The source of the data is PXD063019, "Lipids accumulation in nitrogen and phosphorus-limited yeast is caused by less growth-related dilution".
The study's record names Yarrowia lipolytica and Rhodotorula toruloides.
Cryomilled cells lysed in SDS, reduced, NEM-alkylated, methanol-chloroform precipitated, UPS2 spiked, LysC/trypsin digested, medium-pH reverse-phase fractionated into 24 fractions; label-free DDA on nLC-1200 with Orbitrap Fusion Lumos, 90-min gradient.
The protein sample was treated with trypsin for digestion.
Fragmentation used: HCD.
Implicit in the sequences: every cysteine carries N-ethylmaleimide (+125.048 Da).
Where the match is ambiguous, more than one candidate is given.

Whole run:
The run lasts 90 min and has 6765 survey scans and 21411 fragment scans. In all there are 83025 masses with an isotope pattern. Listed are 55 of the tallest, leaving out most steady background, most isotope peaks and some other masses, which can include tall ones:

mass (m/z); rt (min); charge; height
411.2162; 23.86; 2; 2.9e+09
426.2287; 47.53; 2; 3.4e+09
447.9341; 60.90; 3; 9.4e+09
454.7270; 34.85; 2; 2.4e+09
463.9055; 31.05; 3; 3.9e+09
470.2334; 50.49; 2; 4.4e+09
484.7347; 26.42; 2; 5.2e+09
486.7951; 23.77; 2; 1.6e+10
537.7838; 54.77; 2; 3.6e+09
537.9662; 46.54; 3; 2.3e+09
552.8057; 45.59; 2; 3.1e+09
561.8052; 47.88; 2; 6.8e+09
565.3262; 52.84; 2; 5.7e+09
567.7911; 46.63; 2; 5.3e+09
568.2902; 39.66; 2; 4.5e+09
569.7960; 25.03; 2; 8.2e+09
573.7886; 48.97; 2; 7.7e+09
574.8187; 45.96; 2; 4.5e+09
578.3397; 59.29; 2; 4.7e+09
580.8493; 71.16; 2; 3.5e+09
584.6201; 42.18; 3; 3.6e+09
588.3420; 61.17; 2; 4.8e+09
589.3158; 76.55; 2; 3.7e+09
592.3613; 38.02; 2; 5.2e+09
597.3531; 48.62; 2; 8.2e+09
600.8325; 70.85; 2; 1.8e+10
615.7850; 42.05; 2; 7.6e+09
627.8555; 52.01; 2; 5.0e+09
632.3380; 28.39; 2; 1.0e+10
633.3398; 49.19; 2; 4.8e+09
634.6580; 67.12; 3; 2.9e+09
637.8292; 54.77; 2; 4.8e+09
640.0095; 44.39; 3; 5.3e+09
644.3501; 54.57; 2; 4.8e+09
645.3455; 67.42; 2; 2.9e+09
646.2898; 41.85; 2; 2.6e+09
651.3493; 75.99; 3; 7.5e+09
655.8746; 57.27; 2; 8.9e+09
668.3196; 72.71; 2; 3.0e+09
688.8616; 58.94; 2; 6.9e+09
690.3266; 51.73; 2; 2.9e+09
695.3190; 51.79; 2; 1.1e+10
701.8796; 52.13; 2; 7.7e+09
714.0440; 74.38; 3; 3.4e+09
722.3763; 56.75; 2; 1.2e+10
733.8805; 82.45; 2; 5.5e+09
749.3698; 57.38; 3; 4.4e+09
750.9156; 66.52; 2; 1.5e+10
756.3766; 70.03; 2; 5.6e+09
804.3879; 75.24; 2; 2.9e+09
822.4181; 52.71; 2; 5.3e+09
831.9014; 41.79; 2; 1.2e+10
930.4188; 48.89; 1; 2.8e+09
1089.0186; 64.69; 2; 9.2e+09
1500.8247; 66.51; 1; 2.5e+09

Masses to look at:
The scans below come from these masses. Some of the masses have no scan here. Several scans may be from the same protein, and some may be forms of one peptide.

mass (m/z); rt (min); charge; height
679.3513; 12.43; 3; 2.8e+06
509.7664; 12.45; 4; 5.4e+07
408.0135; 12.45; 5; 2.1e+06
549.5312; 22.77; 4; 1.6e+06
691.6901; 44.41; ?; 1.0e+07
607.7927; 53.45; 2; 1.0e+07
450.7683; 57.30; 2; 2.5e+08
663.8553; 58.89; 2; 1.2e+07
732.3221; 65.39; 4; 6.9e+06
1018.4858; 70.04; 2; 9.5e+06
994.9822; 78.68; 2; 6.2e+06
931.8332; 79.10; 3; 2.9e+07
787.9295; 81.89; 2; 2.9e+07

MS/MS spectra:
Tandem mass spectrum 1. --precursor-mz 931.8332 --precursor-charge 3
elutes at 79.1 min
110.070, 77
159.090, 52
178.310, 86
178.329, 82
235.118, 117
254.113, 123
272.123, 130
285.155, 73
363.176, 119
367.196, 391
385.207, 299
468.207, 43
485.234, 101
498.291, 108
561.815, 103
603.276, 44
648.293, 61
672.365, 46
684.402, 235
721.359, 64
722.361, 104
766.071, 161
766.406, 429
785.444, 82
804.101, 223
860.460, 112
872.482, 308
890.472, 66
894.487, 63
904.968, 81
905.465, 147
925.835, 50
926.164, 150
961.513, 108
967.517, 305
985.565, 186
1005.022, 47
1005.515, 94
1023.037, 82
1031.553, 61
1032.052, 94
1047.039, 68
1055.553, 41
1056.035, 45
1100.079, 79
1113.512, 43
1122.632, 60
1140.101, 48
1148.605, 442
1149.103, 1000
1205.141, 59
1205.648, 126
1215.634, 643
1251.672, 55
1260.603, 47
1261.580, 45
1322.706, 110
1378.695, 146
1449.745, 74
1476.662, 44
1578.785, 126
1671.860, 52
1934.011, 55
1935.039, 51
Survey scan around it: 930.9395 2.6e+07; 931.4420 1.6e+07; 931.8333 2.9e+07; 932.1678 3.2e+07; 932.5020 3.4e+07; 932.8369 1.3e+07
Plausible peptides:
#1 [+42.0106]-AASILPHQPTAASAIAEHLSTPPTLTR (99%)
Source protein: Exocyst complex component Sec6-domain containing protein (AAT19DRAFT_9290, A0A2T0AJR4)
Ions assigned:
- 1149.103: y22++ M+1
- 1148.605: y22++
- 367.196: b4-H2O
- 872.482: y8
- 967.517: y19++
- 385.207: b4
- 684.402: y6
- 985.565: y9
- 926.164: precursor-NH3+++
- 905.465: b18++ M+1
- 272.123: b3
- 1205.648: y23++ M+1
- 254.113: b3-H2O
- 363.176: int. PHQ
- 235.118: int. PH
- 860.460: b8
- 1322.706: y12
- 498.291: b5
- 961.513: b19++
- 561.815: y10++
- 1032.052: y20++ M+1
- 1005.515: b20++ M+1
- 1023.037: y20-NH3++
- 785.444: y7
- 904.968: b18++
- 1100.079: y21++
- 110.070: immonium H
- 1047.039: b21-NH3++
- 1031.553: y20++
- 1122.632: y10
- 1205.141: y23++
- 1251.672: y11
- 1934.011: y19
- 1671.860: b17
- 925.835: precursor-H2O+++
- 1140.101: y22-NH3++
- 1005.022: b20++
- 1055.553: b21++

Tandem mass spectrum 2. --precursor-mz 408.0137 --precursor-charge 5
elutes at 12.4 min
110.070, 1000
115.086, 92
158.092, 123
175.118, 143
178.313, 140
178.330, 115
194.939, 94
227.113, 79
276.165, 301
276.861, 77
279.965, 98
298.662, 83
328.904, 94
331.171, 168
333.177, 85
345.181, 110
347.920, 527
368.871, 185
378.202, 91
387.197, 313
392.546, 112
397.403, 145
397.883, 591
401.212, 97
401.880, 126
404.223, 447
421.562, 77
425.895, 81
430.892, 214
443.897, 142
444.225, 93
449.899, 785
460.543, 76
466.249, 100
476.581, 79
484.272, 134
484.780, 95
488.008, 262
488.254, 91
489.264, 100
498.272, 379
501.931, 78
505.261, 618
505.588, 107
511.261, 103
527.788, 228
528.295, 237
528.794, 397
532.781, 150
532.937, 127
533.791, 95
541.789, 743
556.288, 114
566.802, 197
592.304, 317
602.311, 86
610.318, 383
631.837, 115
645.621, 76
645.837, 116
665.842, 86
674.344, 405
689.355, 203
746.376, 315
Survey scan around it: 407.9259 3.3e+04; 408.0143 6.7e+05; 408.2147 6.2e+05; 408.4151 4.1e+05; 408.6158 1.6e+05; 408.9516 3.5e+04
Plausible peptides:
#1 SSRPTARPAASHAGPSTQTR (99%)
Source protein: RHTO0S13e01882g1_1 (RHTO0S_13e01882g, A0A061BA26)
Ions assigned:
- 110.070: immonium H
- 449.899: b14+++
- 541.789: b11++
- 404.223: y3
- 674.344: b14++
- 610.318: b12++
- 498.272: b10++
- 592.304: y5
- 746.376: y7
- 387.197: y3-NH3
- 276.165: y2
- 430.892: b13+++
- 689.355: y6
- 331.171: b3
- 532.781: b11-H2O++
- 175.118: y1
- 158.092: y1-NH3
- 645.837: b13++
- 345.181: y6++
- 511.261: b16+++
- 489.264: b10-H2O++

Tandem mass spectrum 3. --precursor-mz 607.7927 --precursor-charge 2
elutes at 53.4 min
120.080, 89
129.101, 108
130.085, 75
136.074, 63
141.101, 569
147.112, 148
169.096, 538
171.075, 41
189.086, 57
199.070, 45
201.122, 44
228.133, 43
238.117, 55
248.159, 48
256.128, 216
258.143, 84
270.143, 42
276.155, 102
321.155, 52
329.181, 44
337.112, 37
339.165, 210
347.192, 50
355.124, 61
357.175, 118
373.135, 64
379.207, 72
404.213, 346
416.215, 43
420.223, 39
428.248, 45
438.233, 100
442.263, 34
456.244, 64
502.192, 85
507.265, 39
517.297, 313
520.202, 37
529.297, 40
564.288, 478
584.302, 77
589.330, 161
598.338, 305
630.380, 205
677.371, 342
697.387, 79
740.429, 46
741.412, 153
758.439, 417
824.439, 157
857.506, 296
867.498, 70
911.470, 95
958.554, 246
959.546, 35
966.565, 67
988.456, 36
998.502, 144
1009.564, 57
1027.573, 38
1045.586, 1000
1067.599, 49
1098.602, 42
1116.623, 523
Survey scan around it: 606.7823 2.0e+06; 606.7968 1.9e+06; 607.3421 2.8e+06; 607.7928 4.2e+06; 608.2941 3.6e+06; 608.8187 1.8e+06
Plausible peptides:
#1 ESSSFLGQGFR (99%)
Source protein: BY PROTMAP: gi|472588191|gb|EMS25663.1| GTP-binding protein LepA [Rhodosporidium toruloides NP11] gi|647395977|emb|CDR37953.1| RHTO0S03e01266g1_1 [Rhodosporidium toruloides] (FGENESH: predicted gene_8.80, A0A0K3CF85)
Ions assigned:
- 564.288: y5
- 404.213: y7-NH3++
- 677.371: y6
- 824.439: y7
- 998.502: y9
- 911.470: y8
- 120.080: immonium F
- 379.207: y3
- 373.135: b4-H2O
- 189.086: a2
- 199.070: b2-H2O
- 507.265: y4
- 520.202: b5-H2O

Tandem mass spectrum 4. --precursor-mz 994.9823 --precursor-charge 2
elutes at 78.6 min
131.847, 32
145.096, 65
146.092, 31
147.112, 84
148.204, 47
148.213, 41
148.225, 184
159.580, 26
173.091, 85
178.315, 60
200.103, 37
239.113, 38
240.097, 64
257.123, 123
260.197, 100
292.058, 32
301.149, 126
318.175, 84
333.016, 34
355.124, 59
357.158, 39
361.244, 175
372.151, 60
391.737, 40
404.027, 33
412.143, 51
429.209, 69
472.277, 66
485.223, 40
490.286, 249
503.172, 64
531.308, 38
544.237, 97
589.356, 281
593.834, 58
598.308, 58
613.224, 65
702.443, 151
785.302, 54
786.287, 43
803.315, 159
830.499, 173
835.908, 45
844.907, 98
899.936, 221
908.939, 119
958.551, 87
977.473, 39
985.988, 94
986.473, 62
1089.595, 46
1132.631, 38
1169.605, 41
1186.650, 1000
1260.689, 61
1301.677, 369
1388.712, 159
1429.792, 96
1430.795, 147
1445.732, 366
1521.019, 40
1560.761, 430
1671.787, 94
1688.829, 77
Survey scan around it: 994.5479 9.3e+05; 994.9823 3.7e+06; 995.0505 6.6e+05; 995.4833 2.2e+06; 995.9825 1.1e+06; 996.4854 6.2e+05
Plausible peptides:
#1 TAQQDGSDPMQQIVETLK (99%)
Source protein: Exocyst complex component Sec6-domain containing protein (AAT19DRAFT_9290, A0A2T0AJR4)
Ions assigned:
- 1186.650: y10
- 1560.761: y14
- 1301.677: y11
- 1445.732: y13
- 589.356: y5
- 490.286: y4
- 899.936: y16-H2O++
- 361.244: y3
- 830.499: y7
- 803.315: b8
- 1388.712: y12
- 702.443: y6
- 301.149: b3
- 257.123: int. QQ
- 908.939: y16++
- 260.197: y2
- 844.907: y15++
- 544.237: b5
- 985.988: precursor-H2O++
- 1671.787: y15-NH3
- 958.551: y8
- 173.091: b2
- 147.112: y1
- 1688.829: y15
- 429.209: b4
- 472.277: y4-H2O
- 145.096: a2
- 986.473: precursor-NH3++
- 372.151: int. QQD
- 593.834: y10++
- 785.302: b8-H2O
- 1089.595: y9
- 835.908: y15-H2O++
- 786.287: b8-NH3
- 357.158: int. PMQ
- 200.103: int. AQ

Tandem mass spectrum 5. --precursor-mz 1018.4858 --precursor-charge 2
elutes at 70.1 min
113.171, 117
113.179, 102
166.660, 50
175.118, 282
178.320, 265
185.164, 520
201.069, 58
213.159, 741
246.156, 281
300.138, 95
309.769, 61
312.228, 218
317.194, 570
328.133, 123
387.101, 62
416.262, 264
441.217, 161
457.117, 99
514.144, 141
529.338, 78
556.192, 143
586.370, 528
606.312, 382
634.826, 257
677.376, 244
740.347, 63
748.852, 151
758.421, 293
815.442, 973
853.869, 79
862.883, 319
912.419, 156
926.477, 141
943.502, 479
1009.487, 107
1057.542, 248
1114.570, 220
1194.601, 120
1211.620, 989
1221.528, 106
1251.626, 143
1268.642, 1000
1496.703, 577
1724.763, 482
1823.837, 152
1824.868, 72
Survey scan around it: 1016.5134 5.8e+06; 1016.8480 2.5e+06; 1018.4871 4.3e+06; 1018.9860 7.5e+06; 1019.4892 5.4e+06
Plausible peptides:
#1 VLVCCGPGNQGGDGLVAAR (99%)
Source protein: NAD(P)H-hydrate epimerase (Rt10032_c02g1009, A0A511K9I0)
Ions assigned:
- 1268.642: y14
- 1211.620: y13
- 815.442: y9
- 213.159: b2
- 1496.703: y15
- 317.194: y3
- 586.370: y6
- 185.164: a2
- 1724.763: y16
- 943.502: y10
- 606.312: y13++
- 862.883: y16++
- 758.421: y8
- 175.118: y1
- 246.156: y2
- 416.262: y4
- 634.826: y14++
- 1057.542: y11
- 1114.570: y12
- 312.228: b3
- 441.217: int. LVC
- 912.419: y17++
- 1823.837: y17
- 748.852: y15++
- 556.192: int. VCC
- 1251.626: y14-NH3
- 514.144: int. CCG
- 926.477: y10-NH3
- 328.133: int. VC
- 1194.601: y13-NH3
- 1009.487: precursor-H2O++
- 1221.528: b10
- 300.138: int. VC-CO
- 853.869: y16-H2O++
- 740.347: y15-NH3++

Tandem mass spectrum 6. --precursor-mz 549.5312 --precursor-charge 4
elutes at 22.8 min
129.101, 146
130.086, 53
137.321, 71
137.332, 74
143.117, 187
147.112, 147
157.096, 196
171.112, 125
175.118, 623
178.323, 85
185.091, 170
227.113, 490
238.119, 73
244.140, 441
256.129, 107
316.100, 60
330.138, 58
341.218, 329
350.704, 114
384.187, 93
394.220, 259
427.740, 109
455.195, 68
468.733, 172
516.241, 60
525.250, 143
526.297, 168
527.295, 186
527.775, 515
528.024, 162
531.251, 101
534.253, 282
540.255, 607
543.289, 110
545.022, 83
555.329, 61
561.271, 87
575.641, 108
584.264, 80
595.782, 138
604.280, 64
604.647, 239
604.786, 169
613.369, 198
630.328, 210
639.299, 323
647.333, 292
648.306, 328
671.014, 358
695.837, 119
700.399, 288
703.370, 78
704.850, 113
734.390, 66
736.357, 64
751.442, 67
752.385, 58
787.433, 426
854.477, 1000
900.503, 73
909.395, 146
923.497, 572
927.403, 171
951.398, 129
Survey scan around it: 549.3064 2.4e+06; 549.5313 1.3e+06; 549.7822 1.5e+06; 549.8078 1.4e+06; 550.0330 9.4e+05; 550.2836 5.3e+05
Plausible peptides:
#1 SPAQSPRPDGGASSLSSGSKPPK (99%)
Source protein: BY PROTMAP: gi|472583055|gb|EMS20717.1| GTPase activating protein [Rhodosporidium toruloides NP11] gi|647396609|emb|CDR39048.1| RHTO0S04e00122g1_1 [Rhodosporidium toruloides] (FGENESH: predicted gene_9.350, A0A0K3CJN3)
Ions assigned:
- 527.775: y22++++
- 787.433: y8
- 671.014: y21+++
- 341.218: y3
- 648.306: b14++
- 639.299: b14-H2O++
- 647.333: y20+++
- 700.399: y7
- 394.220: y8++
- 604.647: y19+++
- 630.328: y14++
- 613.369: y6
- 157.096: a2
- 468.733: b9++
- 185.091: b2
- 604.786: b13++
- 528.024: y22++++ M+1
- 147.112: y1
- 129.101: y1-H2O
- 595.782: b13-H2O++
- 171.112: y3++
- 695.837: b15-H2O++
- 350.704: y7++
- 704.850: b15++
- 543.289: y17+++
- 575.641: y18+++
- 256.129: b3
- 384.187: b4
- 561.271: b12++
- 545.022: precursor-H2O++++
- 703.370: y22+++
- 238.119: b3-H2O
- 900.503: y9
- 130.086: y1-NH3

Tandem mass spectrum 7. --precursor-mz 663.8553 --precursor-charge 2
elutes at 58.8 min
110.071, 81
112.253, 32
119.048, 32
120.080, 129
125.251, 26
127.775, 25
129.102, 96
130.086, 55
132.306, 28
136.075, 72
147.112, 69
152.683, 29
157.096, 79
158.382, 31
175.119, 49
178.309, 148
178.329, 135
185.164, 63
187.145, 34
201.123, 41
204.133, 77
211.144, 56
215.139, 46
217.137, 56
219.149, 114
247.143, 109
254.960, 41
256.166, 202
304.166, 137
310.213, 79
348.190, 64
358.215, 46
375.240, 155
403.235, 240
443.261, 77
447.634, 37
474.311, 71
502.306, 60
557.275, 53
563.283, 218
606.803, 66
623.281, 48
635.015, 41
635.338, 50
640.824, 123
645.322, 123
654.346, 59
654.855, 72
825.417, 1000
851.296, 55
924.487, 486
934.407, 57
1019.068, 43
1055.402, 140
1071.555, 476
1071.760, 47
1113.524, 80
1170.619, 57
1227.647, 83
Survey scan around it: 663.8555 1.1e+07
Plausible peptides:
#1 VGVFVYVTNGSGK (99%)
Source protein: Capsular related protein, Esterase, SGNH hydrolase-type domain containing (FGENESH: predicted gene_1.804, A0A0K3C7W3)
Ions assigned:
- 825.417: y8
- 924.487: y9
- 1071.555: y10
- 403.235: b4
- 563.283: y6
- 256.166: b3
- 375.240: a4
- 304.166: int. GVF
- 120.080: immonium F
- 645.322: y7-NH3
- 219.149: int. VF-CO
- 247.143: int. VF
- 129.102: a2
- 1227.647: y12
- 157.096: b2
- 204.133: y2
- 136.075: immonium Y
- 654.855: precursor-H2O++
- 474.311: a5
- 147.112: y1
- 348.190: y4
- 502.306: b5
- 1170.619: y11
- 130.086: y1-NH3
- 201.123: int. VT

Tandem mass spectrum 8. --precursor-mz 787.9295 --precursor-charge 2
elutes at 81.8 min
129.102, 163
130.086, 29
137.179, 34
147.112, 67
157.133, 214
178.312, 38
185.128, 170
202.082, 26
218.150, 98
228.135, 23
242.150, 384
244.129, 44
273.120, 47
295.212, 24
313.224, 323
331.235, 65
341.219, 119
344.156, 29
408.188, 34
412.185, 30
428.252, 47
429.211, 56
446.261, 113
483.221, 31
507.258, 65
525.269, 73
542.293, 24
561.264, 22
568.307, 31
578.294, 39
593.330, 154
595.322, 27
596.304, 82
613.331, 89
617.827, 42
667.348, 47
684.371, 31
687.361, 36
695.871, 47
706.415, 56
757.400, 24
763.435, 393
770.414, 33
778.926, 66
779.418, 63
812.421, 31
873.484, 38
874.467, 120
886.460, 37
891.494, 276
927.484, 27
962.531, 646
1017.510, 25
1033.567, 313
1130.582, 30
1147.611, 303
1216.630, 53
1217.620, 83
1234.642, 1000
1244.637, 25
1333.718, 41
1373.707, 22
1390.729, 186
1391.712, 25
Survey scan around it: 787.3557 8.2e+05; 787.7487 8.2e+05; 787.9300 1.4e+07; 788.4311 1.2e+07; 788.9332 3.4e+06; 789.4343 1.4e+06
Plausible peptides:
#1 ALGVSNAAQGLFDLAK (99%)
Source protein: Iron-containing alcohol dehydrogenase (AAT19DRAFT_12307, A0A2T0AFU9)
Ions assigned:
- 1234.642: y12
- 962.531: y9
- 763.435: y7
- 242.150: b3
- 313.224: y3-H2O
- 1033.567: y10
- 1147.611: y11
- 891.494: y8
- 157.133: a2
- 1390.729: y14
- 185.128: b2
- 129.102: y1-H2O
- 593.330: y5
- 874.467: y8-NH3
- 341.219: b4
- 446.261: y4
- 218.150: y2
- 613.331: b7
- 1217.620: y12-NH3
- 596.304: b7-NH3
- 525.269: b6-NH3
- 147.112: y1
- 778.926: precursor-H2O++
- 331.235: y3
- 779.418: precursor-NH3++
- 706.415: y6
- 1216.630: y12-H2O
- 273.120: int. SNA
- 695.871: y14++
- 428.252: b5
- 244.129: int. GVS
- 617.827: y12++
- 1333.718: y13
- 873.484: y8-H2O
- 687.361: y14-NH3++
- 812.421: b9
- 684.371: b8
- 1130.582: y11-NH3
- 130.086: y1-NH3
- 344.156: int. SNAA
- 595.322: b7-H2O
- 202.082: int. SN
- 1244.637: b13
- 542.293: b6
- 1373.707: y14-NH3

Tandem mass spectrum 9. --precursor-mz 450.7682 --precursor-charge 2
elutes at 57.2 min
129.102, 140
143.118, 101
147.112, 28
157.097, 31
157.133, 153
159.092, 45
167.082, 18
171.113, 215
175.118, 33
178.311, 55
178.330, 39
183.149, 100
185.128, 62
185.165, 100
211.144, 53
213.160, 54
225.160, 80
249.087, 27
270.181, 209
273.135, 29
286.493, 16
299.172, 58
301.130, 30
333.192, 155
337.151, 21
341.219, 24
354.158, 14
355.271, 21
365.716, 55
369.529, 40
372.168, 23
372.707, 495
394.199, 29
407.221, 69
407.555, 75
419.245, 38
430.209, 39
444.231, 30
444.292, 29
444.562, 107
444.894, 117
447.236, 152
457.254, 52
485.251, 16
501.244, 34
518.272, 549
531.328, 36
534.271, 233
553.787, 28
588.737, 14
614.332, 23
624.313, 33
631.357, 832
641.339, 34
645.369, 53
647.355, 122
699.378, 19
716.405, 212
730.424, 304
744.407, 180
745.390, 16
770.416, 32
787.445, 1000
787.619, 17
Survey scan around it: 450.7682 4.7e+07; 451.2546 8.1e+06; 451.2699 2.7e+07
Plausible peptides:
#1 LGVLANWK (99%)
Source protein: BY PROTMAP: gi|472582001|gb|EMS19709.1| ubiquitin-conjugating enzyme E2 variant [Rhodosporidium toruloides NP11] gi|647395050|emb|CDR36286.1| RHTO0S01e18316g1_1 [Rhodosporidium toruloides] (FGENESH: predicted gene_1.827, A0A0K3CCS3)
Ions assigned:
- 787.445: y7
- 631.357: y5
- 518.272: y4
- 730.424: y6
- 171.113: b2
- 270.181: b3
- 333.192: y2
- 157.133: int. LA-CO
- 447.236: y3
- 129.102: y1-H2O
- 143.118: a2
- 185.165: int. VL-CO
- 185.128: int. LA
- 299.172: int. LAN
- 365.716: y6++
- 213.160: int. VL
- 159.092: immonium W
- 430.209: y3-NH3
- 501.244: y4-NH3
- 770.416: y7-NH3
- 157.097: int. GV
- 301.130: int. NW
- 273.135: int. NW-CO
- 147.112: y1
- 341.219: int. GVLA
- 372.168: int. ANW
- 614.332: y5-NH3
- 485.251: int. LANW

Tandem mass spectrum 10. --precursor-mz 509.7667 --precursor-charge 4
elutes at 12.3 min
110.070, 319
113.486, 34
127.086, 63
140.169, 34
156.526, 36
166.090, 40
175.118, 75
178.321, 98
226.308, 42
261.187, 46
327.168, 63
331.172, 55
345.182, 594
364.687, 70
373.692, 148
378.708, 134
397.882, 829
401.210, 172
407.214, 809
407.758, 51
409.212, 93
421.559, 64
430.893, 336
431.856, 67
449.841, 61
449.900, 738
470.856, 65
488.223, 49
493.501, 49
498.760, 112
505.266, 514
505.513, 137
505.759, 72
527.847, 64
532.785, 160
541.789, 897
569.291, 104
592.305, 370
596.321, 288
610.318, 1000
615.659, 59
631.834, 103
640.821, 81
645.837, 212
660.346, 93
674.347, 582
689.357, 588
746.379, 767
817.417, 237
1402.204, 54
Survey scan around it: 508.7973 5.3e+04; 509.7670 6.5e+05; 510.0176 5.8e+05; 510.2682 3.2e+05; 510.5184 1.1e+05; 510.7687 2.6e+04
The same neutral mass as scan 2, at another charge and at about the same time. The peaks in common include that scan's b13+++, b14++, b14+++, y1, y5, y6, y6++ and y7.
Plausible peptides:
#1 SSRPTARPAASHAGPSTQTR (90%)
Source protein: RHTO0S13e01882g1_1 (RHTO0S_13e01882g, A0A061BA26)
Ions assigned:
- 610.318: b12++
- 541.789: b11++
- 407.214: b12+++
- 746.379: y7
- 449.900: b14+++
- 345.182: y6++
- 689.357: y6
- 674.347: b14++
- 592.305: y5
- 430.893: b13+++
- 110.070: immonium H
- 817.417: y8
- 645.837: b13++
- 532.785: b11-H2O++
- 373.692: y7++
- 378.708: b7++
- 569.291: y17+++
- 409.212: y8++
- 640.821: y13++
- 175.118: y1
- 364.687: y7-H2O++
- 327.168: int. PAAS
- 331.172: b3
- 166.090: b3++

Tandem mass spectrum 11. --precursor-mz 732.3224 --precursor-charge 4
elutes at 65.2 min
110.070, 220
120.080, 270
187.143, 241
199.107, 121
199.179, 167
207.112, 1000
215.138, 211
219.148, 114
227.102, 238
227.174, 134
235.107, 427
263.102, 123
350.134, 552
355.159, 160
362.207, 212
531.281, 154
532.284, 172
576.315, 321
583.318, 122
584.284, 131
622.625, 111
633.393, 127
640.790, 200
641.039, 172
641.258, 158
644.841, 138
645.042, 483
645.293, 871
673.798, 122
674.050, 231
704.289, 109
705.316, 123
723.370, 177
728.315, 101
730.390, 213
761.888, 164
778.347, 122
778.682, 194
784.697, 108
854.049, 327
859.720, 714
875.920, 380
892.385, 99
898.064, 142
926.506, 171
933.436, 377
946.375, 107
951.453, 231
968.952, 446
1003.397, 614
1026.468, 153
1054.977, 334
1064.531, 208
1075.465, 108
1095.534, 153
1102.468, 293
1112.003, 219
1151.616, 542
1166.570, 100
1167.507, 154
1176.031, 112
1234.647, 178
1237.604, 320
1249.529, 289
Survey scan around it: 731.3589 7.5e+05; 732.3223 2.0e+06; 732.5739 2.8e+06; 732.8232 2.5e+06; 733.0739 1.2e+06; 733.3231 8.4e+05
Plausible peptides:
#1 SFDPEQNGDADCSFHPGAPVFHEGLK (99%)
Source protein: BY PROTMAP: gi|472587860|gb|EMS25356.1| CORD and CS domain containing protein [Rhodosporidium toruloides NP11] gi|647401638|emb|CDR48015.1| RHTO0S15e05006g1_1 [Rhodosporidium toruloides] (FGENESH: predicted gene_7.337, A0A0K3CLK2)
Ions assigned:
- 207.112: a2
- 645.293: y23++++ M+1
- 859.720: y23+++
- 350.134: b3
- 1151.616: y11
- 645.042: y23++++
- 968.952: y17++
- 235.107: b2
- 875.920: y15++
- 933.436: y16++
- 1054.977: y19++
- 576.315: y11++
- 120.080: immonium F
- 227.102: int. PE
- 674.050: y24++++ M+1
- 110.070: immonium H
- 1112.003: y20++
- 730.390: y6
- 926.506: y8
- 761.888: y14++
- 355.159: int. PEQ
- 1167.507: y21-NH3++
- 1026.468: y18++
- 898.064: y24+++
- 644.841: y12++
- 584.284: y15+++
- 263.102: int. FD
- 673.798: y24++++
- 583.318: y5
- 199.107: int. PE-CO
- 1176.031: y21++
- 622.625: y16+++
- 704.289: b6

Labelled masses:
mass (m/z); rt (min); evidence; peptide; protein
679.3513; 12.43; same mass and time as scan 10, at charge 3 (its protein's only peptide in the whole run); SSRPTARPAASHAGPSTQTR; RHTO0S13e01882g1_1 (A0A061BA26) (rests on one peptide)
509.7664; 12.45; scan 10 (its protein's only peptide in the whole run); SSRPTARPAASHAGPSTQTR; RHTO0S13e01882g1_1 (A0A061BA26) (rests on one peptide)
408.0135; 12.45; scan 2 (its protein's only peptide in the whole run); SSRPTARPAASHAGPSTQTR; RHTO0S13e01882g1_1 (A0A061BA26) (rests on one peptide)
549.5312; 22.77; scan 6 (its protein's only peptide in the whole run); SPAQSPRPDGGASSLSSGSKPPK; BY PROTMAP: gi|472583055|gb|EMS20717.1| GTPase activating protein [Rhodosporidium toruloides NP11] gi|647396609|emb|CDR39048.1| RHTO0S04e00122g1_1 [Rhodosporidium toruloides] (A0A0K3CJN3) (rests on one peptide)
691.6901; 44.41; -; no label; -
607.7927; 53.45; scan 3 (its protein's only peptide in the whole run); ESSSFLGQGFR; BY PROTMAP: gi|472588191|gb|EMS25663.1| GTP-binding protein LepA [Rhodosporidium toruloides NP11] gi|647395977|emb|CDR37953.1| RHTO0S03e01266g1_1 [Rhodosporidium toruloides] (A0A0K3CF85) (rests on one peptide)
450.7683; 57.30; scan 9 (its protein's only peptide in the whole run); LGVLANWK; BY PROTMAP: gi|472582001|gb|EMS19709.1| ubiquitin-conjugating enzyme E2 variant [Rhodosporidium toruloides NP11] gi|647395050|emb|CDR36286.1| RHTO0S01e18316g1_1 [Rhodosporidium toruloides] (A0A0K3CCS3) (rests on one peptide)
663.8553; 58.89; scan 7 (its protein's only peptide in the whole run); VGVFVYVTNGSGK; Capsular related protein, Esterase, SGNH hydrolase-type domain containing (A0A0K3C7W3) (rests on one peptide)
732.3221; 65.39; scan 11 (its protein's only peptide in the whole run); SFDPEQNGDADCSFHPGAPVFHEGLK; BY PROTMAP: gi|472587860|gb|EMS25356.1| CORD and CS domain containing protein [Rhodosporidium toruloides NP11] gi|647401638|emb|CDR48015.1| RHTO0S15e05006g1_1 [Rhodosporidium toruloides] (A0A0K3CLK2) (rests on one peptide)
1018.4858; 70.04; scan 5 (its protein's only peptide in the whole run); VLVCCGPGNQGGDGLVAAR; NAD(P)H-hydrate epimerase (A0A511K9I0) (rests on one peptide)
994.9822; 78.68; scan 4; TAQQDGSDPMQQIVETLK; Exocyst complex component Sec6-domain containing protein (A0A2T0AJR4)
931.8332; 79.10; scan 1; [+42.0106]-AASILPHQPTAASAIAEHLSTPPTLTR; Exocyst complex component Sec6-domain containing protein (A0A2T0AJR4)
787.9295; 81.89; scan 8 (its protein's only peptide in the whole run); ALGVSNAAQGLFDLAK; Iron-containing alcohol dehydrogenase (A0A2T0AFU9) (rests on one peptide)

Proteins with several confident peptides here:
- Scans 1 and 4: 2 peptides of Exocyst complex component Sec6-domain containing protein (AAT19DRAFT_9290, A0A2T0AJR4). These scans cover residues 2-28 and 607-624 of its 779 residues.